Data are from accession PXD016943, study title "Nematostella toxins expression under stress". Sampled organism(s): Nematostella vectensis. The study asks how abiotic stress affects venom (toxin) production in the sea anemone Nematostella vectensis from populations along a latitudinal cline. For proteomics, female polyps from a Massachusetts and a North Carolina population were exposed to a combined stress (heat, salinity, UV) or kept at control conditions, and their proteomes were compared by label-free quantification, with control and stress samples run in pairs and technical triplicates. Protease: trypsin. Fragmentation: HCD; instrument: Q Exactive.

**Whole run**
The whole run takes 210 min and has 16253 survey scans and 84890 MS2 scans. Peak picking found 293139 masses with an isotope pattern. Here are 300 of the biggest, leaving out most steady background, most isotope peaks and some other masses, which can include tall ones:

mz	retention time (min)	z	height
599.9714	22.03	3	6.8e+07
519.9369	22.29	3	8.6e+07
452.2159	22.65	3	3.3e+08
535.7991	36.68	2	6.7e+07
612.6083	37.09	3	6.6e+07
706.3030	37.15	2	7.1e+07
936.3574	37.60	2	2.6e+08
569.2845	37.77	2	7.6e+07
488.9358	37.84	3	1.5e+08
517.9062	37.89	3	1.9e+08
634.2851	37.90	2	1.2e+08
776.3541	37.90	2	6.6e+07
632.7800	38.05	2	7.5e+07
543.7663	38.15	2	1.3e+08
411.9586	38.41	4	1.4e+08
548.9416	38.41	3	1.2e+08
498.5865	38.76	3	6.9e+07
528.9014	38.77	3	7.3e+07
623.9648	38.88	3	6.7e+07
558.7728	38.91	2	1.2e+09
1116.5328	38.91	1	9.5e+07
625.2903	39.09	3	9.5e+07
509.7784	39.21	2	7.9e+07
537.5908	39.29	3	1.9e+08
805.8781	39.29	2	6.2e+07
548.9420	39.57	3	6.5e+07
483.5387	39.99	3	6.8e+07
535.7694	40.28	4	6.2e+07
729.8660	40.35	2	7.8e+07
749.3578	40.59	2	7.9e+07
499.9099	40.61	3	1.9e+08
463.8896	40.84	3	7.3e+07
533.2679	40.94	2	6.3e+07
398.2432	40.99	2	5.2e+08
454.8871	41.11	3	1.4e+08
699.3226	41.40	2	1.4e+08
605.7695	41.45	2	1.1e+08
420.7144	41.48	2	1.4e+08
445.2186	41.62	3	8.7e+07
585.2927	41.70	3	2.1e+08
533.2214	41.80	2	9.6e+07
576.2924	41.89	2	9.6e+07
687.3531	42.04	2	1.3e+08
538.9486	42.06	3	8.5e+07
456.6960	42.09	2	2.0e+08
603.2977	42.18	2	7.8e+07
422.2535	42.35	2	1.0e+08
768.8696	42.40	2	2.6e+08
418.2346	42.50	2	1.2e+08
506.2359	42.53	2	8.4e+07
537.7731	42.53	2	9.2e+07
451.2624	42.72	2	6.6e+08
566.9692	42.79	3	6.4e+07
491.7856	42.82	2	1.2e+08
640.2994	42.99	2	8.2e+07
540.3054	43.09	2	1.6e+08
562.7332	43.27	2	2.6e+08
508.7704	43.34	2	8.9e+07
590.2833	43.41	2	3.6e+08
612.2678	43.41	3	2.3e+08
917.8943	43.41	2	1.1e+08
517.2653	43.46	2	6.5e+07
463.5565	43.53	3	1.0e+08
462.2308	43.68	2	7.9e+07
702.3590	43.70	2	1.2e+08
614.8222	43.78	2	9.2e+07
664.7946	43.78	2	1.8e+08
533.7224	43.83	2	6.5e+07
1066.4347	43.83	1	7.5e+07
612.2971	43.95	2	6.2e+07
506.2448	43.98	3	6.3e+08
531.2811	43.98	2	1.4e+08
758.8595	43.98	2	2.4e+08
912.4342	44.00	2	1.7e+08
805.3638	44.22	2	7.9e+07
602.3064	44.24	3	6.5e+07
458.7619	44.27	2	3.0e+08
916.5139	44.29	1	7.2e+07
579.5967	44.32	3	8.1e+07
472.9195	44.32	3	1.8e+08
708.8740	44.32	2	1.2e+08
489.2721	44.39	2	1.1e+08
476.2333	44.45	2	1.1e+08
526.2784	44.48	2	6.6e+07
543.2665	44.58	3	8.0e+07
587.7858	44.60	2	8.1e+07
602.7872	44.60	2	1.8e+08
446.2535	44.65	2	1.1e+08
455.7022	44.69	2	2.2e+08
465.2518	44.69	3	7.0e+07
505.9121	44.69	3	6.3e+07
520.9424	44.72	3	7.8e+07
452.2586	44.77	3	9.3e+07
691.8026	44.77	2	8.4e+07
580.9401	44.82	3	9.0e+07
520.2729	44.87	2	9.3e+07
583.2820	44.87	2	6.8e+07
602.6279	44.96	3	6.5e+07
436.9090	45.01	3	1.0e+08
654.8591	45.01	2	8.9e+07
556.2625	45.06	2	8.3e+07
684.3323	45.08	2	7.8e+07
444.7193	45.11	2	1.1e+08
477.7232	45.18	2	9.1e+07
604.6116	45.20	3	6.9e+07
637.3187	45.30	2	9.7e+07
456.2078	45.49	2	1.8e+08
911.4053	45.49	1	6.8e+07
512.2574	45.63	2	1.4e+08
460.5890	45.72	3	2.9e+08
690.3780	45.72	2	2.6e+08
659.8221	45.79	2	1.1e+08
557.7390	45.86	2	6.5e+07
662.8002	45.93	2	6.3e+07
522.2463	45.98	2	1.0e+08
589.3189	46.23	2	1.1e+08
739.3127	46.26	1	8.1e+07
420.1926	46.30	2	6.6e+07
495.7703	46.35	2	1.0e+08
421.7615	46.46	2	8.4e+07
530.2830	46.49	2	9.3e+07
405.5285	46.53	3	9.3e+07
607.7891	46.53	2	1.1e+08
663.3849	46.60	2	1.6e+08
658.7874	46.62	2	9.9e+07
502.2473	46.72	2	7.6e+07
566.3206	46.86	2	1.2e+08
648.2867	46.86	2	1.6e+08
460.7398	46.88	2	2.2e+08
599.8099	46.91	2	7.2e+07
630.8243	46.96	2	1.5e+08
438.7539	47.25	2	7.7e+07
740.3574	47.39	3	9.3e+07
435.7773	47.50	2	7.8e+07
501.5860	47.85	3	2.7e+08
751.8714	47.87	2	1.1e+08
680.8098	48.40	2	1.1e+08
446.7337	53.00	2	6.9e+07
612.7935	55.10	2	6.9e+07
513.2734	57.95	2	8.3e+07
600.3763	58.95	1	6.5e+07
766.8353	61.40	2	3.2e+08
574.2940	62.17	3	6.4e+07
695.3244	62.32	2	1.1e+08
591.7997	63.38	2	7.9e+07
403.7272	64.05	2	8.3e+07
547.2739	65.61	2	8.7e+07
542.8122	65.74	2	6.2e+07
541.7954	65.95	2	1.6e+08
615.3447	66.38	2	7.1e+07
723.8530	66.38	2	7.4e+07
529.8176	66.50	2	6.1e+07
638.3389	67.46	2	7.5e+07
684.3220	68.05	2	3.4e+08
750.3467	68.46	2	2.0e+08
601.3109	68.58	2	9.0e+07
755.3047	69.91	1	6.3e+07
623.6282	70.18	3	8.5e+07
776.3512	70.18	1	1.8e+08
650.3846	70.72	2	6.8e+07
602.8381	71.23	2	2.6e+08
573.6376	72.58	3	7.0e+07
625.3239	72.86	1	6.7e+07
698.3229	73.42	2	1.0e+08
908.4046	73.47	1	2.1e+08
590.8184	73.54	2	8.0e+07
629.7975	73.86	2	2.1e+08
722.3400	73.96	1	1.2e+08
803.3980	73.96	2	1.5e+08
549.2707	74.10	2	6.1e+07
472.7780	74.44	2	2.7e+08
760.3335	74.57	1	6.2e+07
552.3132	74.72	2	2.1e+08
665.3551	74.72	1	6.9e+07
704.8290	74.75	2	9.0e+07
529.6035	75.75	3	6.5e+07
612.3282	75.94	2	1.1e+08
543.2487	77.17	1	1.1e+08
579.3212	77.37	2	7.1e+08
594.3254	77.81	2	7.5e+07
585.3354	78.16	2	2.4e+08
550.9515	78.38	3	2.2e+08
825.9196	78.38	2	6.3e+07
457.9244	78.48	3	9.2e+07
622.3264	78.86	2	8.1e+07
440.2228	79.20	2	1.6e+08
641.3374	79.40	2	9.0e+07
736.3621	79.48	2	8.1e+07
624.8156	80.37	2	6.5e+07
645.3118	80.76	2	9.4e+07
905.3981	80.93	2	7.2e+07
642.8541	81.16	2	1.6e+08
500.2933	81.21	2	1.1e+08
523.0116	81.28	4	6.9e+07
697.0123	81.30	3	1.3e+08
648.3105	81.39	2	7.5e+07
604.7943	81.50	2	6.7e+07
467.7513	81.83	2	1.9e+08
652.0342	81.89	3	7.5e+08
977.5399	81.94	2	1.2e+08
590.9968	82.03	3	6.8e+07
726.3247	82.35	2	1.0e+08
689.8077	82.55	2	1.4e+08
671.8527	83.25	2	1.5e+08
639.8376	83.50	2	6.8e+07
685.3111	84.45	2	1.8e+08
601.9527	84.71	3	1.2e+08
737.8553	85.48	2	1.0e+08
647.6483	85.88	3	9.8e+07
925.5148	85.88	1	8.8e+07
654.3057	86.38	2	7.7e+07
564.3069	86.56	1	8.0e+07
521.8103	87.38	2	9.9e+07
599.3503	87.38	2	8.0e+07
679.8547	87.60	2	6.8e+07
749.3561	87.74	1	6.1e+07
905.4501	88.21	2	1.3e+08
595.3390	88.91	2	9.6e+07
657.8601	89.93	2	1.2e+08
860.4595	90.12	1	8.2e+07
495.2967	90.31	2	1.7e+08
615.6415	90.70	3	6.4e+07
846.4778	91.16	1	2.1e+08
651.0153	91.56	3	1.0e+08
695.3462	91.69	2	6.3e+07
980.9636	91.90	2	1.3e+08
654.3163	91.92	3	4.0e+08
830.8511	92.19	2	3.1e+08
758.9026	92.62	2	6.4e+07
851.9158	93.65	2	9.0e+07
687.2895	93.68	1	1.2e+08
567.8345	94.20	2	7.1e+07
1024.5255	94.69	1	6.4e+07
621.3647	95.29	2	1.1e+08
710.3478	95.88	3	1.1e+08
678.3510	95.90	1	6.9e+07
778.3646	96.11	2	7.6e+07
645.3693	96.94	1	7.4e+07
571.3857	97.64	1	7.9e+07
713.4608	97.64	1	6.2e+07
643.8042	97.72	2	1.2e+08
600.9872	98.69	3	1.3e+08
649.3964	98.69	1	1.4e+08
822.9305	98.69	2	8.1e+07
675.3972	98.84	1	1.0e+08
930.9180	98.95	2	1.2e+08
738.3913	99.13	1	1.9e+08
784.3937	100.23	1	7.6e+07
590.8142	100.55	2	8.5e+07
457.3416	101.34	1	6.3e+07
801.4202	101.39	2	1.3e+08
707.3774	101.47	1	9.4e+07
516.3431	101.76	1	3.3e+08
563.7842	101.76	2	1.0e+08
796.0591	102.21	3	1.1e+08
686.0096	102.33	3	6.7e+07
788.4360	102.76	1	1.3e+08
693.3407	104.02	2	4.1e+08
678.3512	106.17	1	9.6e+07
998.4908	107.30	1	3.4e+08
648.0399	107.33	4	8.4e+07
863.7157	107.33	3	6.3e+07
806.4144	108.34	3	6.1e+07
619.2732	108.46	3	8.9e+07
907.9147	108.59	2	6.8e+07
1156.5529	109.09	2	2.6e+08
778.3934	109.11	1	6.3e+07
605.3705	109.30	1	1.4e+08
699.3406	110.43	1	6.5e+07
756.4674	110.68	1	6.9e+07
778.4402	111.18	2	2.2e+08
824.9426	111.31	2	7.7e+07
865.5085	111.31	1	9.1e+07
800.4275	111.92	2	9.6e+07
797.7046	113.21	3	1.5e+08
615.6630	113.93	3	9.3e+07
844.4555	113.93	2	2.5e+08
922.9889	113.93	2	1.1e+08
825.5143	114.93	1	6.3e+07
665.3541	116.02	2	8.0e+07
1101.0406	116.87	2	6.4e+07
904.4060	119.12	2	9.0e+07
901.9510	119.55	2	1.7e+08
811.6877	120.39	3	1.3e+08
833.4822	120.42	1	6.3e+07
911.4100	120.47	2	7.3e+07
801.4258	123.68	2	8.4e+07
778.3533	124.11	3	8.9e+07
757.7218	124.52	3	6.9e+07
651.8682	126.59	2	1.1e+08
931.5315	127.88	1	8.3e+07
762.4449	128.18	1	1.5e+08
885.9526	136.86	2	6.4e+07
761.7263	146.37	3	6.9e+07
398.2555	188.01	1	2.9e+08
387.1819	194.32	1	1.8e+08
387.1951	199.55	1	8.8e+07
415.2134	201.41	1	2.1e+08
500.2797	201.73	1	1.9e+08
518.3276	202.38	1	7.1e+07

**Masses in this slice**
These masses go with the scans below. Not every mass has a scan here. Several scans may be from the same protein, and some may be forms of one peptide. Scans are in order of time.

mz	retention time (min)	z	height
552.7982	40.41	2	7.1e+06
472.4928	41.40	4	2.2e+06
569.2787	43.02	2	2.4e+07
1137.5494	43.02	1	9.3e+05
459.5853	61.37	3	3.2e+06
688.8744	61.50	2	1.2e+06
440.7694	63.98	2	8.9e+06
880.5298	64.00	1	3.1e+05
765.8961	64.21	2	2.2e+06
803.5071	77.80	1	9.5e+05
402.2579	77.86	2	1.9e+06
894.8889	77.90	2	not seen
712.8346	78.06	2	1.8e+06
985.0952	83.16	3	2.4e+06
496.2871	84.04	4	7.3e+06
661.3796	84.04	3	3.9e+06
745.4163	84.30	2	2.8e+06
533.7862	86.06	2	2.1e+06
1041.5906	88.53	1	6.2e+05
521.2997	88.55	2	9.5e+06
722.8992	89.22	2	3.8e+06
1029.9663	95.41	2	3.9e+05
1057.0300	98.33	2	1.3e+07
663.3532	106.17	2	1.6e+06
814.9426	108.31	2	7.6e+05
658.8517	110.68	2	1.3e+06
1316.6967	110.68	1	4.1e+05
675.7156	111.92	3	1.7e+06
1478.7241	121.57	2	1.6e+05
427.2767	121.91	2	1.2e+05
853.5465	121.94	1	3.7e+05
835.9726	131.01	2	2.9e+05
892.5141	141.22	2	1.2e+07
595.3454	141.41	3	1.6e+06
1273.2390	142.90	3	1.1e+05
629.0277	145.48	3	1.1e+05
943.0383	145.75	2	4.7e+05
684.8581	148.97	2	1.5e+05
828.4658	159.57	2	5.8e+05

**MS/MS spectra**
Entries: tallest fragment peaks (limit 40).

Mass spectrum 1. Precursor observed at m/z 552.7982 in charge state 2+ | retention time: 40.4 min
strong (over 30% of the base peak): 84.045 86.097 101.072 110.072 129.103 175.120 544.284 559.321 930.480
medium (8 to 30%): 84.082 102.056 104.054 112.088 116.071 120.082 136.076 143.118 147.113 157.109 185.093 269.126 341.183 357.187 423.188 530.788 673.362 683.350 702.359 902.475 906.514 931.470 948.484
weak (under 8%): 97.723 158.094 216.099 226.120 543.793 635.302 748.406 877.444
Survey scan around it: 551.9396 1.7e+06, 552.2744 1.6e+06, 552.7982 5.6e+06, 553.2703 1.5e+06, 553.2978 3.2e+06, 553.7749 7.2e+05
Peaks accounted for: {"imm(E-H2O)": 84.045, "imm(L/I)": 86.097, "imm(E)": 102.056, "imm(M)": 104.054, "imm(R-NH3)": 112.088, "y1-H2O": 157.109, "y1-NH3": 158.094, "y1": 175.120, "b3": 357.187, "precursor-H2O++": 543.793, "precursor-NH3++": 544.284, "b6": 702.359, "y6": 748.406, "y7": 877.444, "a8": 902.475, "b8": 930.480, "y8-NH3": 931.470, "y8": 948.484}
Hits:
  RAEMLTVER (near certain, 99%)
Protein: Large ribosomal subunit protein uL4 C-terminal domain-containing protein (NEMVEDRAFT_v1g237610, A7SZ61)

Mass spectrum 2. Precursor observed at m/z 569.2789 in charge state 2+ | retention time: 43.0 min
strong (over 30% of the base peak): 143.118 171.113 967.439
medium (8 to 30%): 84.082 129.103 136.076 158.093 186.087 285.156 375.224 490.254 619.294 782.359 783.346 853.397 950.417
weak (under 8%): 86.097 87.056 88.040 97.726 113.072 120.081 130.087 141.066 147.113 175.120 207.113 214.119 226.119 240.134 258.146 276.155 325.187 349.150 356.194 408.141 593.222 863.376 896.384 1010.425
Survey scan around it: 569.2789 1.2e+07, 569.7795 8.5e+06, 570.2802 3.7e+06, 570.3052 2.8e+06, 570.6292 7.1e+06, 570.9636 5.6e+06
Peaks accounted for: {"imm(K-NH3)": 84.082, "imm(N)": 87.056, "imm(D)": 88.040, "y1-H2O": 129.103, "y1-NH3": 130.087, "imm(Y)": 136.076, "a2": 143.118, "y1": 147.113, "internal NA-CO": 158.093, "b2": 171.113, "internal NA": 186.087, "internal VN": 214.119, "y2-H2O": 258.146, "y2": 276.155, "b3": 285.156, "internal NAY": 349.150, "b4": 356.194, "y3": 375.224, "internal YED": 408.141, "y4": 490.254, "y5": 619.294, "y6": 782.359, "y7": 853.397, "y8-NH3": 950.417, "y8": 967.439}
Hits:
  AVNAYEDVEK (near certain, 99%)
Protein: Large ribosomal subunit protein uL4 C-terminal domain-containing protein (NEMVEDRAFT_v1g237610, A7SZ61)

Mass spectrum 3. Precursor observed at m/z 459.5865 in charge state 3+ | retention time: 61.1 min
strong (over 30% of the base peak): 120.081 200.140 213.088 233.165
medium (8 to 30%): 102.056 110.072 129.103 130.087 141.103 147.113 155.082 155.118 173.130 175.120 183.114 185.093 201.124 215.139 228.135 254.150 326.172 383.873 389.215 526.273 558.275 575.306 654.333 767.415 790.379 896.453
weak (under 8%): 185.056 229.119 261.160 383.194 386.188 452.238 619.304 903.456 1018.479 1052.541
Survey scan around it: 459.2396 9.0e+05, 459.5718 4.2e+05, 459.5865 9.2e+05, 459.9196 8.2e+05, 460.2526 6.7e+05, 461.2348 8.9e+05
Peaks accounted for: {"imm(E)": 102.056, "imm(H)": 110.072, "y1": 175.120, "a2": 200.140, "b2": 228.135, "internal PGV": 254.150, "internal PGVE": 383.194, "y10+++": 383.873, "y3": 389.215, "y4": 526.273, "y10++": 575.306, "y5": 654.333, "y6": 767.415, "y7": 896.453, "y9": 1052.541}
Hits:
  NLPGVELQHVDR (near certain, 99%)
Protein: Large ribosomal subunit protein uL4 C-terminal domain-containing protein (NEMVEDRAFT_v1g237610, A7SZ61)

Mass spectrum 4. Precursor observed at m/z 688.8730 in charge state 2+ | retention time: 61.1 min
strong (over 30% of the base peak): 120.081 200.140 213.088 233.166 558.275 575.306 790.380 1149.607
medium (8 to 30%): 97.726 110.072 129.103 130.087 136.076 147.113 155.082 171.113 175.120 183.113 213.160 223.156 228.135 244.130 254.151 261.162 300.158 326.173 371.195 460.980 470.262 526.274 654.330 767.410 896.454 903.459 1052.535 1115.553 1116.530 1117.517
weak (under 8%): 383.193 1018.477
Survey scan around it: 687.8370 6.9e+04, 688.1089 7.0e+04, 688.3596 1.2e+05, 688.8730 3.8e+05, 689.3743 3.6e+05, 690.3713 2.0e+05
The same neutral mass as scan 3, in a different charge state and at about the same time. Shared peaks include that scan's b2, y1, y4, y5, y6, y7, y9 and y10++.
Peaks accounted for: {"imm(H)": 110.072, "y1": 175.120, "a2": 200.140, "b2": 228.135, "internal PGV": 254.151, "internal ELQ": 371.195, "internal PGVE": 383.193, "internal VELQ": 470.262, "y4": 526.274, "y10++": 575.306, "y5": 654.330, "y6": 767.410, "y7": 896.454, "y9": 1052.535, "y10": 1149.607}
Hits:
  NLPGVELQHVDR (near certain, 99%)
Protein: Large ribosomal subunit protein uL4 C-terminal domain-containing protein (NEMVEDRAFT_v1g237610, A7SZ61)

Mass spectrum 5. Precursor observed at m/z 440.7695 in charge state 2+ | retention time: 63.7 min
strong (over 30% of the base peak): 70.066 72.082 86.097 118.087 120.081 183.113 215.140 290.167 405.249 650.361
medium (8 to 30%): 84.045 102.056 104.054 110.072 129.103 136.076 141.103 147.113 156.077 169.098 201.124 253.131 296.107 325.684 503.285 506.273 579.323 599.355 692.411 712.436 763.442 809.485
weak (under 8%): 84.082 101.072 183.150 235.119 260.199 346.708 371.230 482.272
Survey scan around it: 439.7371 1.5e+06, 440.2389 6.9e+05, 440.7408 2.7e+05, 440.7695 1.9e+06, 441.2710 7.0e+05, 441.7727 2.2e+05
Peaks accounted for: {"imm(P)": 70.066, "imm(V)": 72.082, "imm(L/I)": 86.097, "y1": 118.087, "a2": 141.103, "b2": 169.098, "b6++": 325.684, "y7++": 405.249, "internal IRPD": 482.272, "internal PIRPD": 579.323, "y5": 599.355, "b6": 650.361, "internal PIRPDL": 692.411, "y6": 712.436, "b7": 763.442, "y7": 809.485}
Hits:
  APIRPDLV (near certain, 98%)
Protein: Large ribosomal subunit protein uL4 C-terminal domain-containing protein (NEMVEDRAFT_v1g237610, A7SZ61)

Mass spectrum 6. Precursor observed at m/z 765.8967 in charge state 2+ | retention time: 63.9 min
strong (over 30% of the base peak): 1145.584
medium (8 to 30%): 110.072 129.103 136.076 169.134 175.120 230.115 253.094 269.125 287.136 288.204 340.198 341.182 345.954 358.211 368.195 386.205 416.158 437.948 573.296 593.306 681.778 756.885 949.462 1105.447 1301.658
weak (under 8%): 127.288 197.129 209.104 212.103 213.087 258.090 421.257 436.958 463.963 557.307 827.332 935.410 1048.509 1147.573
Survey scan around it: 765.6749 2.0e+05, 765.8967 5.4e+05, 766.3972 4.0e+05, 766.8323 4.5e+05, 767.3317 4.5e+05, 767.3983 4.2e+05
Peaks accounted for: {"internal VP-CO": 169.134, "y1": 175.120, "internal VP": 197.129, "b2-H2O": 212.103, "b2-NH3": 213.087, "b2": 230.115, "b3-H2O": 269.125, "b3": 287.136, "a4": 358.211, "b4-H2O": 368.195, "b4": 386.205, "y11++": 573.296, "precursor-H2O++": 756.885, "y9": 949.462, "y11": 1145.584}
Hits:
  QTGVPVSEDVVASSR (very likely, 90%)
Protein: Uncharacterized protein (NEMVEDRAFT_v1g211304, A7SF37)

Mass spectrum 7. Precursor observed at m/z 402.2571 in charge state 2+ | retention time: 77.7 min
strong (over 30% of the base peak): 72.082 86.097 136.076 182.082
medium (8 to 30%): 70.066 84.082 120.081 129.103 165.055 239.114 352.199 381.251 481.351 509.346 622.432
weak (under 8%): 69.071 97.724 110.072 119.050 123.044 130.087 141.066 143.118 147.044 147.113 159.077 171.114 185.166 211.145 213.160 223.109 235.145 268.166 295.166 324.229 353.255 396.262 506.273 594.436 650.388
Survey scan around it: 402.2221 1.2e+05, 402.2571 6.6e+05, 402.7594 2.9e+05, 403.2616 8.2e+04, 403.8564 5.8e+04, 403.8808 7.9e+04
Peaks accounted for: {"imm(P)": 70.066, "imm(K-NH3)": 84.082, "imm(L/I)": 86.097, "imm(Y)": 136.076, "y1": 182.082, "internal PL": 211.145, "internal GPL": 268.166, "y2": 295.166, "internal PLI": 324.229, "internal GPLI": 381.251, "b4": 396.262, "a5": 481.351, "b5": 509.346, "a6": 594.436, "b6": 622.432}
Hits:
  KGPLIIY (very likely, 85%)
Protein: Large ribosomal subunit protein uL4 C-terminal domain-containing protein (NEMVEDRAFT_v1g237610, A7SZ61)

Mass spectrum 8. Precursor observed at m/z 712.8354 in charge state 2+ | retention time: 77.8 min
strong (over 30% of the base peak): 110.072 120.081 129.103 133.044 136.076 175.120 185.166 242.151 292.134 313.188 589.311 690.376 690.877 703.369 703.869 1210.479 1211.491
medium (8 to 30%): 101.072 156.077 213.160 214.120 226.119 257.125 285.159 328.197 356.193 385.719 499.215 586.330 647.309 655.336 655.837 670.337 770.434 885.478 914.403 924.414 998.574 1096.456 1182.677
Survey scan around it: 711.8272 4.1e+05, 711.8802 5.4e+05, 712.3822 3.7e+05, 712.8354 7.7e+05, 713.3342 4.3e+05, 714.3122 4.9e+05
Peaks accounted for: none made
Hits: none found

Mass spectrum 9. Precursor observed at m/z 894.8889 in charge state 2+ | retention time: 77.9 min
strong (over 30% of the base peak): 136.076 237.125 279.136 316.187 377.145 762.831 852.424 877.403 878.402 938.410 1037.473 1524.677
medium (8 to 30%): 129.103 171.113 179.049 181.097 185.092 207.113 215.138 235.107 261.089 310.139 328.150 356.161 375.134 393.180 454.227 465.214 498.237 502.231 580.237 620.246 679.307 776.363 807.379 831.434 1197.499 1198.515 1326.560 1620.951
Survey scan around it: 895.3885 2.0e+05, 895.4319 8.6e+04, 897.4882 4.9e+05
Peaks accounted for: {"y1-H2O": 129.103, "imm(Y)": 136.076, "a2": 237.125, "internal PTE-H2O": 310.139, "internal PTE": 328.150, "y3-NH3": 377.145, "y4": 465.214, "y5": 580.237, "y6": 679.307, "y13++": 762.831, "y7": 807.379, "y8": 938.410, "y9": 1037.473, "y10": 1197.499, "y11": 1326.560, "y13": 1524.677}
Hits:
  TYPTEC[+57.0215]VMQVDAC[+57.0215]SK (near certain, 99%)
Protein: Kazal-like domain-containing protein (NEMVEDRAFT_v1g9249, A7TB37)

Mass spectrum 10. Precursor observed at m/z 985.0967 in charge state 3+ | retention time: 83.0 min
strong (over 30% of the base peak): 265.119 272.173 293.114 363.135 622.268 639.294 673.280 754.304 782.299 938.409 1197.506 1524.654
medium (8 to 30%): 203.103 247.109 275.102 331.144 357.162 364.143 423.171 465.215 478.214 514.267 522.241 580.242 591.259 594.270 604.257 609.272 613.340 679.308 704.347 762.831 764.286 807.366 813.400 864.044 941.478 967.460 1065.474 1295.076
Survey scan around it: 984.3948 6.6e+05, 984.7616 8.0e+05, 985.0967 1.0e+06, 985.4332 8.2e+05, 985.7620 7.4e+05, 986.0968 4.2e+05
Peaks accounted for: {"a2": 265.119, "b2-H2O": 275.102, "b2": 293.114, "internal PVC[+57.0215]": 357.162, "y4": 465.215, "y5": 580.242, "y6": 679.308, "y13++": 762.831, "y7": 807.366, "y8": 938.409, "y10": 1197.506, "y23++": 1295.076, "y13": 1524.654}
Hits:
  EYAPVC[+57.0215]GSDGKTYPTEC[+57.0215]VMQVDAC[+57.0215]SK selected as M+1 (very likely, 90%)
Protein: Kazal-like domain-containing protein (NEMVEDRAFT_v1g9249, A7TB37)

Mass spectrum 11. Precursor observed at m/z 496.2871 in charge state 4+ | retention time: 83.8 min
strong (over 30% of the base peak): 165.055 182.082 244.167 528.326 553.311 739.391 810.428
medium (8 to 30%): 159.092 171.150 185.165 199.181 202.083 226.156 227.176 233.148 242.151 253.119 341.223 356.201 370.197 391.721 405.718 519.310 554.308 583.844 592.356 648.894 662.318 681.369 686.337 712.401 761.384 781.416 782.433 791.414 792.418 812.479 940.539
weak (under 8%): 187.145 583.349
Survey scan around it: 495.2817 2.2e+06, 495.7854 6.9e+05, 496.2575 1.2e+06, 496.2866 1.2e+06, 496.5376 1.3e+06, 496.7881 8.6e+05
Peaks accounted for: {"a2": 199.181, "y2-H2O": 226.156, "b2": 227.176, "y2": 244.167, "b3": 341.223, "y9++": 528.326, "y10-H2O++": 583.349, "y10-NH3++": 583.844, "y10++": 592.356, "y11++": 648.894, "b6": 686.337, "b7-H2O": 781.416}
Hits:
  LINSEEIQSVIRPMKPK (very likely, 90%)
Protein: Large ribosomal subunit protein uL4 C-terminal domain-containing protein (NEMVEDRAFT_v1g237610, A7SZ61)

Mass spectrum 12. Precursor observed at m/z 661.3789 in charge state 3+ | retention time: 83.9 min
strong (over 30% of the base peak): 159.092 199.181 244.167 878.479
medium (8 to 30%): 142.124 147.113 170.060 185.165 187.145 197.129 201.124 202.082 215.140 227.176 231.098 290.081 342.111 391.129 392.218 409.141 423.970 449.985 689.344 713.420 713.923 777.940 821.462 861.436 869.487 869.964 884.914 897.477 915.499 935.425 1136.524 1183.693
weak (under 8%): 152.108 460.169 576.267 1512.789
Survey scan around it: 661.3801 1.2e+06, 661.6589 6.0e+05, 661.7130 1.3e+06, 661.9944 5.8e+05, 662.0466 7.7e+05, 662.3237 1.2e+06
Peaks accounted for: {"y1": 147.113, "a2": 199.181, "internal NS": 202.082, "b2": 227.176, "y2": 244.167, "internal NSEE": 460.169, "y12++": 713.420, "y12++ iso1": 713.923, "y13++": 777.940, "y14++": 821.462, "y15++": 878.479, "y10": 1183.693}
Hits:
  LINSEEIQSVIRPMKPK (very likely, 90%)
Protein: Large ribosomal subunit protein uL4 C-terminal domain-containing protein (NEMVEDRAFT_v1g237610, A7SZ61)

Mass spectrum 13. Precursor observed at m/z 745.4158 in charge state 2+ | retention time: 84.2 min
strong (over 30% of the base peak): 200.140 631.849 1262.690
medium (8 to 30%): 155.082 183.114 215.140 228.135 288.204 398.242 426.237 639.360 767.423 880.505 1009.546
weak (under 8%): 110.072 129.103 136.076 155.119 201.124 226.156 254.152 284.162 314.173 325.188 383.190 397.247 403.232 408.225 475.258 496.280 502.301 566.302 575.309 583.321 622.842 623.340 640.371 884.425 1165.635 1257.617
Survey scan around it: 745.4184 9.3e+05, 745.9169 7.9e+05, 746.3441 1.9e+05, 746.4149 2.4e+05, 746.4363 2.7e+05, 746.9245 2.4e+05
Relative to scan 3, the neutral mass is about 113.08 Da heavier. The peaks in common include that scan's b2. Shifted by that mass: that scan's y1 to 288.204 (y2 here), y3 to 502.301 (y4 here), y4 to 639.360 (y5 here), y5 to 767.423 (y6 here), y6 to 880.505 (y7 here).
Peaks accounted for: {"imm(H)": 110.072, "internal PG": 155.082, "a2": 200.140, "b2": 228.135, "internal PGV": 254.152, "y2": 288.204, "b3": 325.188, "y3": 403.232, "internal PGVEL": 496.280, "y4": 502.301, "y10++": 583.321, "y11-H2O++": 622.842, "y11-NH3++": 623.340, "y11++": 631.849, "y5": 639.360, "y6": 767.423, "y7": 880.505, "y8": 1009.546, "y10": 1165.635, "y11": 1262.690}
Hits:
  NLPGVELQHVDRL (near certain, 99%)
Protein: Large ribosomal subunit protein uL4 C-terminal domain-containing protein (NEMVEDRAFT_v1g237610, A7SZ61)

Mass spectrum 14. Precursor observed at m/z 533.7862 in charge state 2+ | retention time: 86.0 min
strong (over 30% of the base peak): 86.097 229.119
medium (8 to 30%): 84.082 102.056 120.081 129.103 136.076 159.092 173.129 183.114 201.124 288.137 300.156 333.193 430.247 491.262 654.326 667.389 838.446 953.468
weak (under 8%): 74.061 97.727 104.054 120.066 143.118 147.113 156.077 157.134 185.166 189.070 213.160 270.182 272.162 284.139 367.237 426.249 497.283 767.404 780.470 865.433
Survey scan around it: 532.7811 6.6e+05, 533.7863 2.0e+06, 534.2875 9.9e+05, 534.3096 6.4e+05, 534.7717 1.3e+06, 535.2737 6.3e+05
Peaks accounted for: {"imm(T)": 74.061, "imm(K-NH3)": 84.082, "imm(L/I)": 86.097, "y1-H2O": 129.103, "imm(Y)": 136.076, "y1": 147.113, "imm(W)": 159.092, "a2": 201.124, "b2": 229.119, "a3": 272.162, "internal TW": 288.137, "b3": 300.156, "y2": 333.193, "y4": 491.262, "y5": 654.326, "y6": 767.404, "y7": 838.446, "y8": 953.468}
Hits:
  LDAIYGTWK (near certain, 99%)
Protein: Large ribosomal subunit protein uL4 C-terminal domain-containing protein (NEMVEDRAFT_v1g237610, A7SZ61)

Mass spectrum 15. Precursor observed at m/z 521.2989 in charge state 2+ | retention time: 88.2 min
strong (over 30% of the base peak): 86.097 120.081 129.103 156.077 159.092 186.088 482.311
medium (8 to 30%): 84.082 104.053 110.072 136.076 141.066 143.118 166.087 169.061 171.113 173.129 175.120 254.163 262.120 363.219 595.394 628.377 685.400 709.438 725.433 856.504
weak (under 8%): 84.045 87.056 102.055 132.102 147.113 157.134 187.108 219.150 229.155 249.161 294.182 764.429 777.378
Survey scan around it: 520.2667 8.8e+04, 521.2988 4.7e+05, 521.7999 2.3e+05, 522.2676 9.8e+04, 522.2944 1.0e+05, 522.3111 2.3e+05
Peaks accounted for: {"imm(L/I)": 86.097, "imm(N)": 87.056, "imm(F)": 120.081, "y1": 132.102, "b2-NH3": 169.061, "b2": 186.088, "y2": 229.155, "internal PR": 254.163, "internal NF": 262.120, "y4": 482.311, "y5": 595.394, "y6": 709.438, "y7": 856.504}
Hits:
  ANFNLPRPI (near certain, 99%)
Protein: Large ribosomal subunit protein uL4 C-terminal domain-containing protein (NEMVEDRAFT_v1g237610, A7SZ61)

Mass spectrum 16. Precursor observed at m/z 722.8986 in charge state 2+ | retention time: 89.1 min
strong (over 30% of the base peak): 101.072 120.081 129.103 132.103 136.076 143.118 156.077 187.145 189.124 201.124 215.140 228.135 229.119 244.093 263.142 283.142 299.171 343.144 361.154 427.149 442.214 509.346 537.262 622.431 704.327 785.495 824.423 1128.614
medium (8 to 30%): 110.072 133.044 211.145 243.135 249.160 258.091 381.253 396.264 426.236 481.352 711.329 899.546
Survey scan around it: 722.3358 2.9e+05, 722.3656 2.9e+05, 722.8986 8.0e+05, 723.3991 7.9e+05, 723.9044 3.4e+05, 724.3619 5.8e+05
Relative to scan 7, the neutral mass is about 641.28 Da heavier. Recurring here: that scan's b4, b5 and b6.
Peaks accounted for: {"imm(Q)": 101.072, "y1": 132.103, "imm(Y)": 136.076, "y2": 189.124, "y3-H2O": 299.171, "internal GPLI": 381.253, "b4": 396.264, "a5": 481.352, "b5": 509.346, "b6": 622.431, "b7": 785.495, "b8": 899.546, "b10": 1128.614}
Hits:
  KGPLIIYNNDQGL (near certain, 99%)
Protein: Large ribosomal subunit protein uL4 C-terminal domain-containing protein (NEMVEDRAFT_v1g237610, A7SZ61)

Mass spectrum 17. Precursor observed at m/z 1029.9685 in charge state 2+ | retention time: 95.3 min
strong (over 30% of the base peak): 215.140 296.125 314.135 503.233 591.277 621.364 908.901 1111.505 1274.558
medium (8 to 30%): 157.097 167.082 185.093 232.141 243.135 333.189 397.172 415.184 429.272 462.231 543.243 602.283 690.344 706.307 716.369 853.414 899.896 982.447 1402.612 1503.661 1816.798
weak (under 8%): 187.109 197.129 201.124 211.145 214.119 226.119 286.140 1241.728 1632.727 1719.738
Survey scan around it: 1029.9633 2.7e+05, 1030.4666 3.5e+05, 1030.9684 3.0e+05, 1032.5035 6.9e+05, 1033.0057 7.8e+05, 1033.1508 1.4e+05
Peaks accounted for: {"internal PS-CO": 157.097, "internal PS-H2O": 167.082, "internal PS": 185.093, "internal IP": 211.145, "a2": 215.140, "y2": 232.141, "b2": 243.135, "internal PSE-H2O": 296.125, "internal PSE": 314.135, "y3": 333.189, "internal PSET": 415.184, "y4": 462.231, "internal PSETQ": 543.243, "y5": 591.277, "y6": 690.344, "internal PSETQY": 706.307, "y7": 853.414, "y15-H2O++": 899.896, "y15++": 908.901, "y8": 982.447, "y9": 1111.505, "y10": 1274.558, "y11": 1402.612, "y12": 1503.661, "y13": 1632.727, "y14": 1719.738, "y15": 1816.798}
Hits:
  EIPSETQYEEYVEETGR (near certain, 99%)
Protein: Uncharacterized protein (NEMVEDRAFT_v1g211304, A7SF37)

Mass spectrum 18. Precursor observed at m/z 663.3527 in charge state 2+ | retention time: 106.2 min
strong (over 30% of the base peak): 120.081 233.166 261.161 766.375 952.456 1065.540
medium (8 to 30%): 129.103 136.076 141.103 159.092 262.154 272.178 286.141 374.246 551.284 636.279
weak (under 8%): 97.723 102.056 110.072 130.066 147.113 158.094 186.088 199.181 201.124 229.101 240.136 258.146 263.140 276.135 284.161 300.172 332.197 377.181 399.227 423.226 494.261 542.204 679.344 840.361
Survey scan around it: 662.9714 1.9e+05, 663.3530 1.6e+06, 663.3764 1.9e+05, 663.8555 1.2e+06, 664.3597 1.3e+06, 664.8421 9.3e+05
Peaks accounted for: {"imm(E)": 102.056, "imm(F)": 120.081, "y1-H2O": 129.103, "y1": 147.113, "internal QG-CO": 158.094, "imm(W)": 159.092, "internal QG": 186.088, "a2": 233.166, "y2-H2O": 258.146, "b2": 261.161, "internal IW-CO": 272.178, "internal GAF": 276.135, "internal IW": 300.172, "b3": 374.246, "y3": 423.226, "y4": 494.261, "y5": 551.284, "y6": 679.344, "y7": 766.375, "y8": 952.456, "y9": 1065.540}
Hits:
  FIIWSQGAFEK (near certain, 99%)
Protein: Large ribosomal subunit protein uL4 C-terminal domain-containing protein (NEMVEDRAFT_v1g237610, A7SZ61)

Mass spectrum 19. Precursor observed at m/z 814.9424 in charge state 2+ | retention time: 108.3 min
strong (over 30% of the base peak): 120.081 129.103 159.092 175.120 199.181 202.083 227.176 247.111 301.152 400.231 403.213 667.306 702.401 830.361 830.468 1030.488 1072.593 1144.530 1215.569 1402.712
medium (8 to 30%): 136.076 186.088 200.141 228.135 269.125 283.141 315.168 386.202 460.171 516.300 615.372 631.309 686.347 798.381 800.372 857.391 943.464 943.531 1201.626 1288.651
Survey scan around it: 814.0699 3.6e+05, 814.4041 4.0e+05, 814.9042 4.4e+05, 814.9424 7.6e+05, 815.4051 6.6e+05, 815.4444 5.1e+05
Peaks accounted for: {"a2": 199.181, "b2": 227.176, "y2": 247.111, "internal INS": 315.168, "y3": 403.213, "internal NSEE": 460.171, "y4": 516.300, "y5": 615.372, "b6": 686.347, "y6": 702.401, "y7": 830.468, "y8": 943.531, "y9": 1072.593, "y10": 1201.626, "y11": 1288.651, "y12": 1402.712}
Hits:
  LINSEEIQSVIRPM (near certain, 99%)
Protein: Large ribosomal subunit protein uL4 C-terminal domain-containing protein (NEMVEDRAFT_v1g237610, A7SZ61)

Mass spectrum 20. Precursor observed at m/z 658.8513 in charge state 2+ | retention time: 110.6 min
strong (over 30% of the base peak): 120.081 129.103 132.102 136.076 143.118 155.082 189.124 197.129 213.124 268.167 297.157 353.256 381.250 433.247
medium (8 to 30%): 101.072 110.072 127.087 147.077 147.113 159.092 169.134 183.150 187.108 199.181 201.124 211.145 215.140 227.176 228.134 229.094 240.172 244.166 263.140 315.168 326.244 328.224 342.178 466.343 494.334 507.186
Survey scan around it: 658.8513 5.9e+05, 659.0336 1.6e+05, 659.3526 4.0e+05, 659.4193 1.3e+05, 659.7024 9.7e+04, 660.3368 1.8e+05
Compared with scan 16, this peptide measures about 128.09 Da lighter. The peaks in common include that scan's y1 and y2. Shifted by that mass: that scan's b4 to 268.167 (b3 here), b5 to 381.250 (b4 here), b6 to 494.334 (b5 here).
Peaks accounted for: {"imm(Q)": 101.072, "a2": 127.087, "y1": 132.102, "imm(Y)": 136.076, "b2": 155.082, "y2": 189.124, "a3": 240.172, "b3": 268.167, "a4": 353.256, "b4": 381.250, "a5": 466.343, "b5": 494.334, "internal YNND": 507.186}
Hits:
  GPLIIYNNDQGL (near certain, 99%)
Protein: Large ribosomal subunit protein uL4 C-terminal domain-containing protein (NEMVEDRAFT_v1g237610, A7SZ61)

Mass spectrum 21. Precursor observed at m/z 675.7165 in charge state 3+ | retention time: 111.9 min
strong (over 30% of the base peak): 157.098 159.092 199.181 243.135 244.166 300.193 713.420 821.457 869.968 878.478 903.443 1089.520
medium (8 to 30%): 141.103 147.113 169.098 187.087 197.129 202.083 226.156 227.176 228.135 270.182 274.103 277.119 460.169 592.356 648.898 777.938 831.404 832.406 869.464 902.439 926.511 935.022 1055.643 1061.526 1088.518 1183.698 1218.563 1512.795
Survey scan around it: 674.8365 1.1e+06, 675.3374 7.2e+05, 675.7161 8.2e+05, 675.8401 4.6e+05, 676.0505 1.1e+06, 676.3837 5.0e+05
Against scan 11, the neutral mass is about 43.01 Da heavier. Shared peaks include that scan's y2, y10++ and y11++. Shifted by that mass: that scan's b2 to 270.182.
Peaks accounted for: {"y1": 147.113, "b1": 157.098, "internal NS": 202.083, "y2-H2O": 226.156, "internal IN": 228.135, "internal EI": 243.135, "y2": 244.166, "b2": 270.182, "internal SVI": 300.193, "internal NSEE": 460.169, "y10++": 592.356, "y11++": 648.898, "y12++": 713.420, "y13++": 777.938, "y14++": 821.457, "y15-NH3++": 869.968, "y15++": 878.478, "y16-NH3++": 926.511, "y16++": 935.022, "y9": 1055.643, "y10": 1183.698}
Hits:
  [+43.0058]-LINSEEIQSVIRPMKPK (very likely, 85%)
Protein: Large ribosomal subunit protein uL4 C-terminal domain-containing protein (NEMVEDRAFT_v1g237610, A7SZ61)

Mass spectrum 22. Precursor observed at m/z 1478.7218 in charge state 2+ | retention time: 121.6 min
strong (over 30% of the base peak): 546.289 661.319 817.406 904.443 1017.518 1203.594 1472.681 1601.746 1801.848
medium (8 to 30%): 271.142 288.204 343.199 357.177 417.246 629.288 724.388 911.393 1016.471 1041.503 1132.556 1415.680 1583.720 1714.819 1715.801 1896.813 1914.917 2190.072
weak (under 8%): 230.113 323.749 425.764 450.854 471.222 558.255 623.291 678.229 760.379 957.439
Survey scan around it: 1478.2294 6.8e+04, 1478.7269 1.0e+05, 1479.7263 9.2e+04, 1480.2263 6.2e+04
Peaks accounted for: {"b4": 271.142, "y2": 288.204, "y3": 417.246, "b6": 471.222, "y4": 546.289, "b7": 558.255, "b8": 629.288, "y5": 661.319, "y6": 760.379, "y7": 817.406, "y8": 904.443, "b11-NH3": 911.393, "y9": 1017.518, "b12": 1041.503, "y10": 1132.556, "y11": 1203.594, "y13": 1415.680, "y14": 1472.681, "y15-H2O": 1583.720, "y15": 1601.746, "y16": 1714.819, "y17": 1801.848, "y18": 1914.917}
Hits:
  GAAAAESAGQNLLSLEGPDADLSGVDEELR selected as M+1 (near certain, 99%)
Protein: Uncharacterized protein (NEMVEDRAFT_v1g211304, A7SF37)

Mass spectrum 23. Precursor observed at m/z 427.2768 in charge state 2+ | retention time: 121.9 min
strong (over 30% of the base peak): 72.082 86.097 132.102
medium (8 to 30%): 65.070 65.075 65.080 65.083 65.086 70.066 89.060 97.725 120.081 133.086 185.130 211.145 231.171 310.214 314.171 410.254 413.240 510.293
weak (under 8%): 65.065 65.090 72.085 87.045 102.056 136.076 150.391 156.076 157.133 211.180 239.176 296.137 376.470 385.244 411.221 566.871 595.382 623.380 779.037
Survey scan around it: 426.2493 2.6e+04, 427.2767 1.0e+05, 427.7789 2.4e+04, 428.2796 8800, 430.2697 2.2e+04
Peaks accounted for: {"imm(P)": 70.066, "imm(V)": 72.082, "imm(L/I)": 86.097, "imm(E)": 102.056, "y1": 132.102, "a2": 157.133, "b2": 185.130, "internal PL": 211.145, "y2": 231.171, "internal VPL": 310.214, "b3": 314.171, "a4": 385.244, "b4": 413.240, "b5": 510.293, "a6": 595.382, "b6": 623.380}
Hits:
  IAEVPLVI (near certain, 99%)
Protein: Large ribosomal subunit protein uL4 C-terminal domain-containing protein (NEMVEDRAFT_v1g237610, A7SZ61)

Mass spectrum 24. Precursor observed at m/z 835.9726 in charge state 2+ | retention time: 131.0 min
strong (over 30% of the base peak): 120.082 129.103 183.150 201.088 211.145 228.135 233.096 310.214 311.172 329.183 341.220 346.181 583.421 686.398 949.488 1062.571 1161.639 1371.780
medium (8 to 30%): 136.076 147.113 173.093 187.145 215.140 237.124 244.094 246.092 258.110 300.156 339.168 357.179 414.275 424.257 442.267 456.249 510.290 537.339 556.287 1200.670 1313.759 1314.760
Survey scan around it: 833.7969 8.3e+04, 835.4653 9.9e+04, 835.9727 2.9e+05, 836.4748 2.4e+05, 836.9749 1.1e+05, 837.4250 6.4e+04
Peaks accounted for: {"y1-H2O": 129.103, "y1": 147.113, "a2": 173.093, "b2": 201.088, "b3": 300.156, "internal VPL": 310.214, "b5": 510.290, "y13++": 686.398, "y9": 949.488, "y10": 1062.571, "y11": 1161.639, "y13": 1371.780}
Hits:
  AEVPLVISDAIESVTK (very likely, 90%)
Protein: Large ribosomal subunit protein uL4 C-terminal domain-containing protein (NEMVEDRAFT_v1g237610, A7SZ61)

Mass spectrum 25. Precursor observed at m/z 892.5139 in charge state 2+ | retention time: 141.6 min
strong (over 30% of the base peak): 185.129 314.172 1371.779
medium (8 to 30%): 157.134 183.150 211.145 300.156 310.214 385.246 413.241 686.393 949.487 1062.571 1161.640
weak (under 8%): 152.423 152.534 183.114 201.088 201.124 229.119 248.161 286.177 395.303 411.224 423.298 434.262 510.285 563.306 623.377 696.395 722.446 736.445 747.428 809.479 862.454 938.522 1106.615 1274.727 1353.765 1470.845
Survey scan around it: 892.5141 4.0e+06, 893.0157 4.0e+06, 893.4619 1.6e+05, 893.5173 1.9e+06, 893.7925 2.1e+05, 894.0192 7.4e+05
Against scan 24, the neutral mass is about 113.08 Da heavier. Recurring here: that scan's y9, y10, y11, y13 and y13++. Moved by the same mass: scan 24's b2 to 314.172 (b3 here), b3 to 413.241 (b4 here), b5 to 623.377 (b6 here).
Peaks accounted for: {"a2": 157.134, "internal IS-H2O": 183.114, "internal PL-CO": 183.150, "b2": 185.129, "internal AE": 201.088, "internal IS": 201.124, "internal PL": 211.145, "internal EV": 229.119, "y2": 248.161, "a3": 286.177, "internal AEV": 300.156, "internal VPL": 310.214, "b3": 314.172, "a4": 385.246, "b4": 413.241, "internal PLVI": 423.298, "y4": 434.262, "y5": 563.306, "b6": 623.377, "y13++": 686.393, "b7": 722.446, "y7": 747.428, "y8": 862.454, "y9": 949.487, "y10": 1062.571, "y11": 1161.640, "y12": 1274.727, "y13-H2O": 1353.765, "y13": 1371.779, "y14": 1470.845}
Hits:
  IAEVPLVISDAIESVTK (near certain, 99%)
Protein: Large ribosomal subunit protein uL4 C-terminal domain-containing protein (NEMVEDRAFT_v1g237610, A7SZ61)

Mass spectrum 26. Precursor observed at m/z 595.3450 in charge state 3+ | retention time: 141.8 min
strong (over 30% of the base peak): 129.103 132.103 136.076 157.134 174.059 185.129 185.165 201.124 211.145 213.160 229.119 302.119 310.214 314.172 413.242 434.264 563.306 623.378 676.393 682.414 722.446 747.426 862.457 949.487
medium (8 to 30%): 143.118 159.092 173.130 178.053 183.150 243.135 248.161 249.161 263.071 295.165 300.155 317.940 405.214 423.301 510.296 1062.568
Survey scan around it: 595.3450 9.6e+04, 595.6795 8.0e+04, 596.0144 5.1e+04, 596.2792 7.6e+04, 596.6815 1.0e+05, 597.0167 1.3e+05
The same neutral mass as scan 25, at another charge and at about the same time. The peaks in common include scan 25's b7, y2, y4, y5, y7, y8, y9 and y10.
Peaks accounted for: {"y1-H2O": 129.103, "a2": 157.134, "internal IS-CO": 173.130, "internal PL-CO": 183.150, "b2": 185.129, "internal LV-CO": 185.165, "internal IS": 201.124, "internal PL": 211.145, "internal LV": 213.160, "internal EV": 229.119, "internal IE": 243.135, "y2": 248.161, "internal AEV": 300.155, "internal VPL": 310.214, "b3": 314.172, "b4": 413.242, "internal PLVI": 423.301, "y4": 434.264, "b5": 510.296, "y5": 563.306, "b6": 623.378, "y6": 676.393, "b7": 722.446, "y7": 747.426, "y8": 862.457, "y9": 949.487, "y10": 1062.568}
Hits:
  IAEVPLVISDAIESVTK (near certain, 99%)
Protein: Large ribosomal subunit protein uL4 C-terminal domain-containing protein (NEMVEDRAFT_v1g237610, A7SZ61)

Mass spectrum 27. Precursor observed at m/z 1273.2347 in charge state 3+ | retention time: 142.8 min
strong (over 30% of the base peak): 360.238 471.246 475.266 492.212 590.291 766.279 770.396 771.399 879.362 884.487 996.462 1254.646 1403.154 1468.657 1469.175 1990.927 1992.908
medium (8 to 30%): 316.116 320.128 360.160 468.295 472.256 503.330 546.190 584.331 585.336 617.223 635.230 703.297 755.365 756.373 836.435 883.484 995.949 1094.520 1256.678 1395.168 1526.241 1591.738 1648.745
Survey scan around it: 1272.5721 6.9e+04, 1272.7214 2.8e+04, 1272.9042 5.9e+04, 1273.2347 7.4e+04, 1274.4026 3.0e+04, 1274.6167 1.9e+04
Peaks accounted for: {"b3": 316.116, "internal DGF": 320.128, "internal DMI": 360.160, "y3": 360.238, "y4": 475.266, "y5": 590.291, "b6-H2O": 617.223, "b6": 635.230, "b7": 766.279, "y7": 836.435, "b8": 879.362, "y17++": 995.949, "y9": 1094.520, "y25++": 1403.154, "y26++": 1468.657, "y17": 1990.927}
Hits:
  AEDGFDMIMPLEGVSMTPEQGDEQIEEFVDDKGR selected as M+3 (toss-up, 60%)
  AEDGFDMIMPLEGVSMTPEQGDEQ[+0.9840]IEEFVDDKGR selected as M+2 (long shot, 15%)
  AEDGFDMIMPLEGVSMTPEQ[+0.9840]GDEQIEEFVDDKGR selected as M+2 (long shot, 10%)
Either deamidation, or the instrument picked a heavier isotope.
Protein: Uncharacterized protein (NEMVEDRAFT_v1g211304, A7SF37)

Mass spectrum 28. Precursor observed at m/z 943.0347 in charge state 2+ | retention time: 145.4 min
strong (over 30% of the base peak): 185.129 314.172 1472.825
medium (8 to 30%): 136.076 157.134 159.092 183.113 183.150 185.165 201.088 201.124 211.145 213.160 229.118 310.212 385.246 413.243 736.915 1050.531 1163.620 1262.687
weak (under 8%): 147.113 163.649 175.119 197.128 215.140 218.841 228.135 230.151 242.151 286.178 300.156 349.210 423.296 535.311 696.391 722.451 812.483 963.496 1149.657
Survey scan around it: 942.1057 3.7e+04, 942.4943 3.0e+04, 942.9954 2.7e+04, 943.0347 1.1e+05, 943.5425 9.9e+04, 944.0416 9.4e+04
Relative to scan 25, the neutral mass is about 101.04 Da heavier. Shared peaks include scan 25's b2, b3, b4 and b7. Moved by the same mass: scan 25's y2 to 349.210 (y3 here), y4 to 535.311 (y5 here), y8 to 963.496 (y9 here), y9 to 1050.531 (y10 here), y10 to 1163.620 (y11 here).
Peaks accounted for: {"a2": 157.134, "internal IS-H2O": 183.113, "internal PL-CO": 183.150, "b2": 185.129, "internal LV-CO": 185.165, "internal VP": 197.128, "internal AE": 201.088, "internal IS": 201.124, "internal PL": 211.145, "internal LV": 213.160, "internal EV": 229.118, "y2-H2O": 230.151, "a3": 286.178, "internal AEV": 300.156, "internal VPL": 310.212, "b3": 314.172, "y3": 349.210, "a4": 385.246, "b4": 413.243, "internal PLVI": 423.296, "y5": 535.311, "b7": 722.451, "y14++": 736.915, "y9": 963.496, "y10": 1050.531, "y11": 1163.620, "y12": 1262.687, "y14": 1472.825}
Hits:
  IAEVPLVISDAIESVTKT (near certain, 99%)
Protein: Large ribosomal subunit protein uL4 C-terminal domain-containing protein (NEMVEDRAFT_v1g237610, A7SZ61)

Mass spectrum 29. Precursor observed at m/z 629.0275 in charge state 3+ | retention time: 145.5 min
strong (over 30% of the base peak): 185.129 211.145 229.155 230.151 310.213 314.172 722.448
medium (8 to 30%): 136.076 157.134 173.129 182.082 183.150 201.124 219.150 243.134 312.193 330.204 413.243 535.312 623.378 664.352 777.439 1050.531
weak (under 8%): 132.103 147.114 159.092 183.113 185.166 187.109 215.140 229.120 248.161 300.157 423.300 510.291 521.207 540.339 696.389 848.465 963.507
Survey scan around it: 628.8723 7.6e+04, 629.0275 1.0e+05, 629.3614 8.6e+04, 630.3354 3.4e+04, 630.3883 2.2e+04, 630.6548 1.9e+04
Same neutral mass as scan 28, at another charge and at about the same time. Shared peaks include scan 28's b2, b3, b4, b7, y5, y9 and y10.
Peaks accounted for: {"a2": 157.134, "internal IS-CO": 173.129, "internal IS-H2O": 183.113, "internal PL-CO": 183.150, "b2": 185.129, "internal SV": 187.109, "internal IS": 201.124, "internal PL": 211.145, "internal IE-CO": 215.140, "internal EV": 229.120, "y2-H2O": 230.151, "internal IE": 243.134, "y2": 248.161, "internal AEV": 300.157, "internal VPL": 310.213, "b3": 314.172, "b4": 413.243, "internal PLVI": 423.300, "b5": 510.291, "y5": 535.312, "b6": 623.378, "y6": 664.352, "b7": 722.448, "y7": 777.439, "y8": 848.465, "y9": 963.507, "y10": 1050.531}
Hits:
  IAEVPLVISDAIESVTKT (near certain, 99%)
Protein: Large ribosomal subunit protein uL4 C-terminal domain-containing protein (NEMVEDRAFT_v1g237610, A7SZ61)

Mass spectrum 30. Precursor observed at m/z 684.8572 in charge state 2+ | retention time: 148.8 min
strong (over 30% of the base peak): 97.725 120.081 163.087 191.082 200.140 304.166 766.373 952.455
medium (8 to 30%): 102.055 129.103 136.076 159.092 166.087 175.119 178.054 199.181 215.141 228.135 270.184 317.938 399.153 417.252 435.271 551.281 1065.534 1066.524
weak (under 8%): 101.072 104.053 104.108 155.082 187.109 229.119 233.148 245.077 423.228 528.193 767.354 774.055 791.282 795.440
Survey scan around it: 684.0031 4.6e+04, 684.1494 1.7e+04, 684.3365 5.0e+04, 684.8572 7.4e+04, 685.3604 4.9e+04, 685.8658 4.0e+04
Relative to scan 18, this peptide measures about 43.01 Da heavier. Recurring here: scan 18's y3, y5, y7, y8 and y9. Moved by the same mass: that scan's b2 to 304.166, b3 to 417.252.
Peaks accounted for: {"imm(Q)": 101.072, "imm(E)": 102.055, "imm(F)": 120.081, "y1-H2O": 129.103, "imm(W)": 159.092, "a1": 163.087, "b1": 191.082, "b2": 304.166, "b3": 417.252, "y3": 423.228, "y5": 551.281, "y7": 766.373, "y8": 952.455, "y9": 1065.534}
Hits:
  [+43.0058]-FIIWSQGAFEK (very likely, 90%)
Protein: Large ribosomal subunit protein uL4 C-terminal domain-containing protein (NEMVEDRAFT_v1g237610, A7SZ61)

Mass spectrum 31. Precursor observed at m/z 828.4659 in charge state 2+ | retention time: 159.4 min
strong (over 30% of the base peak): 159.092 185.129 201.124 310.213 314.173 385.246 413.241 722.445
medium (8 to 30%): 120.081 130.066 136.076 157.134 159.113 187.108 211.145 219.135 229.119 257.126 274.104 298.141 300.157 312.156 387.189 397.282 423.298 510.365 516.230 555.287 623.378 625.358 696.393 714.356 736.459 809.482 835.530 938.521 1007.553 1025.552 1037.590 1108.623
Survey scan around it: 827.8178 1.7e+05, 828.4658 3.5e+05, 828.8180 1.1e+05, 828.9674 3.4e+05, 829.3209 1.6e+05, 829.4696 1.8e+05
Against scan 26, the neutral mass is about 128.10 Da lighter. Shared peaks include scan 26's b2, b3, b4, b6 and b7.
Peaks accounted for: {"a2": 157.134, "internal SV-CO": 159.113, "b2": 185.129, "internal SV": 187.108, "y2-H2O": 201.124, "internal PL": 211.145, "y2": 219.135, "internal EV": 229.119, "internal SDA": 274.104, "internal AEV": 300.157, "internal VPL": 310.213, "b3": 314.173, "a4": 385.246, "internal ISDA": 387.189, "b4": 413.241, "internal PLVI": 423.298, "b6": 623.378, "internal PLVISD": 625.358, "b7": 722.445, "b8": 835.530, "b10": 1037.590, "b11": 1108.623}
Hits:
  IAEVPLVISDAIESVT (near certain, 99%)
Protein: Large ribosomal subunit protein uL4 C-terminal domain-containing protein (NEMVEDRAFT_v1g237610, A7SZ61)

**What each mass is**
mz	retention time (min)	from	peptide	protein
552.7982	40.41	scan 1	RAEMLTVER	Large ribosomal subunit protein uL4 C-terminal domain-containing protein (A7SZ61)
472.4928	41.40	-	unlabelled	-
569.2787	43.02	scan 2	AVNAYEDVEK	Large ribosomal subunit protein uL4 C-terminal domain-containing protein (A7SZ61)
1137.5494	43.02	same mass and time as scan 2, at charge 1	AVNAYEDVEK	Large ribosomal subunit protein uL4 C-terminal domain-containing protein (A7SZ61)
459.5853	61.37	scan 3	NLPGVELQHVDR	Large ribosomal subunit protein uL4 C-terminal domain-containing protein (A7SZ61)
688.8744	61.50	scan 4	NLPGVELQHVDR	Large ribosomal subunit protein uL4 C-terminal domain-containing protein (A7SZ61)
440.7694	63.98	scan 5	APIRPDLV	Large ribosomal subunit protein uL4 C-terminal domain-containing protein (A7SZ61)
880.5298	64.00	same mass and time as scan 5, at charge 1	APIRPDLV	Large ribosomal subunit protein uL4 C-terminal domain-containing protein (A7SZ61)
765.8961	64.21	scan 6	QTGVPVSEDVVASSR	Uncharacterized protein (A7SF37)
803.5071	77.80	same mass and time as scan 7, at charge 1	KGPLIIY	Large ribosomal subunit protein uL4 C-terminal domain-containing protein (A7SZ61)
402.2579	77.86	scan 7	KGPLIIY	Large ribosomal subunit protein uL4 C-terminal domain-containing protein (A7SZ61)
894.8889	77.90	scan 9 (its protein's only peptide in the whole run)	TYPTEC[+57.0215]VMQVDAC[+57.0215]SK	Kazal-like domain-containing protein (A7TB37) (rests on one peptide)
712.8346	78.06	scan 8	unlabelled	-
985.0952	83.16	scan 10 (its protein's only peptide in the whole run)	EYAPVC[+57.0215]GSDGKTYPTEC[+57.0215]VMQVDAC[+57.0215]SK selected as M+1	Kazal-like domain-containing protein (A7TB37) (rests on one peptide)
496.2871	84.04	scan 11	LINSEEIQSVIRPMKPK	Large ribosomal subunit protein uL4 C-terminal domain-containing protein (A7SZ61)
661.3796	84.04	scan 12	LINSEEIQSVIRPMKPK	Large ribosomal subunit protein uL4 C-terminal domain-containing protein (A7SZ61)
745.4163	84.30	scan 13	NLPGVELQHVDRL	Large ribosomal subunit protein uL4 C-terminal domain-containing protein (A7SZ61)
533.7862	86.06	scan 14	LDAIYGTWK	Large ribosomal subunit protein uL4 C-terminal domain-containing protein (A7SZ61)
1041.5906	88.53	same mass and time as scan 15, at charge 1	ANFNLPRPI	Large ribosomal subunit protein uL4 C-terminal domain-containing protein (A7SZ61)
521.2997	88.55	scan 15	ANFNLPRPI	Large ribosomal subunit protein uL4 C-terminal domain-containing protein (A7SZ61)
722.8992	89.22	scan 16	KGPLIIYNNDQGL	Large ribosomal subunit protein uL4 C-terminal domain-containing protein (A7SZ61)
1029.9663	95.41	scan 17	EIPSETQYEEYVEETGR	Uncharacterized protein (A7SF37)
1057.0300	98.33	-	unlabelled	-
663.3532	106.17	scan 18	FIIWSQGAFEK	Large ribosomal subunit protein uL4 C-terminal domain-containing protein (A7SZ61)
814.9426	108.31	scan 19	LINSEEIQSVIRPM	Large ribosomal subunit protein uL4 C-terminal domain-containing protein (A7SZ61)
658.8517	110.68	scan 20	GPLIIYNNDQGL	Large ribosomal subunit protein uL4 C-terminal domain-containing protein (A7SZ61)
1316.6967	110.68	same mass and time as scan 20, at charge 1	GPLIIYNNDQGL	Large ribosomal subunit protein uL4 C-terminal domain-containing protein (A7SZ61)
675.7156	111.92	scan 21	[+43.0058]-LINSEEIQSVIRPMKPK	Large ribosomal subunit protein uL4 C-terminal domain-containing protein (A7SZ61)
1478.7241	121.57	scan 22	GAAAAESAGQNLLSLEGPDADLSGVDEELR selected as M+1	Uncharacterized protein (A7SF37)
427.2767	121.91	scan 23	IAEVPLVI	Large ribosomal subunit protein uL4 C-terminal domain-containing protein (A7SZ61)
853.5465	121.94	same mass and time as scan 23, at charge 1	IAEVPLVI	Large ribosomal subunit protein uL4 C-terminal domain-containing protein (A7SZ61)
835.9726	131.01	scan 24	AEVPLVISDAIESVTK	Large ribosomal subunit protein uL4 C-terminal domain-containing protein (A7SZ61)
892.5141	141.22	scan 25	IAEVPLVISDAIESVTK	Large ribosomal subunit protein uL4 C-terminal domain-containing protein (A7SZ61)
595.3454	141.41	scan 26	IAEVPLVISDAIESVTK	Large ribosomal subunit protein uL4 C-terminal domain-containing protein (A7SZ61)
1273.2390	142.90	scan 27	AEDGFDMIMPLEGVSMTPEQGDEQIEEFVDDKGR selected as M+3 (uncertain)	Uncharacterized protein (A7SF37)
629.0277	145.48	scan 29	IAEVPLVISDAIESVTKT	Large ribosomal subunit protein uL4 C-terminal domain-containing protein (A7SZ61)
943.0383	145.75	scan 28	IAEVPLVISDAIESVTKT	Large ribosomal subunit protein uL4 C-terminal domain-containing protein (A7SZ61)
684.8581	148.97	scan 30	[+43.0058]-FIIWSQGAFEK	Large ribosomal subunit protein uL4 C-terminal domain-containing protein (A7SZ61)
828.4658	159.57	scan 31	IAEVPLVISDAIESVT	Large ribosomal subunit protein uL4 C-terminal domain-containing protein (A7SZ61)

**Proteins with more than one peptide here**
- Scans 1, 2, 3, 4, 5, 7, 11, 12, 13, 14, 15, 16, 18, 19, 20, 21, 23, 24, 25, 26, 28, 29, 30 and 31: 18 peptides of Large ribosomal subunit protein uL4 C-terminal domain-containing protein (NEMVEDRAFT_v1g237610, A7SZ61). These scans cover residues 28-35, 145-162, 171-180, 203-215, 221-233, 247-266, 273-281, 290-306 and 335-343 of its 358 residues.
- Scans 6, 17, 22 and 27: 4 peptides of Uncharacterized protein (NEMVEDRAFT_v1g211304, A7SF37). These scans cover residues 509-525, 1482-1496, 2396-2429 and 3146-3175 of its 3258 residues.
- Scans 9 and 10: 2 peptides of Kazal-like domain-containing protein (NEMVEDRAFT_v1g9249, A7TB37). These scans cover residues 14-39 of its 51 residues.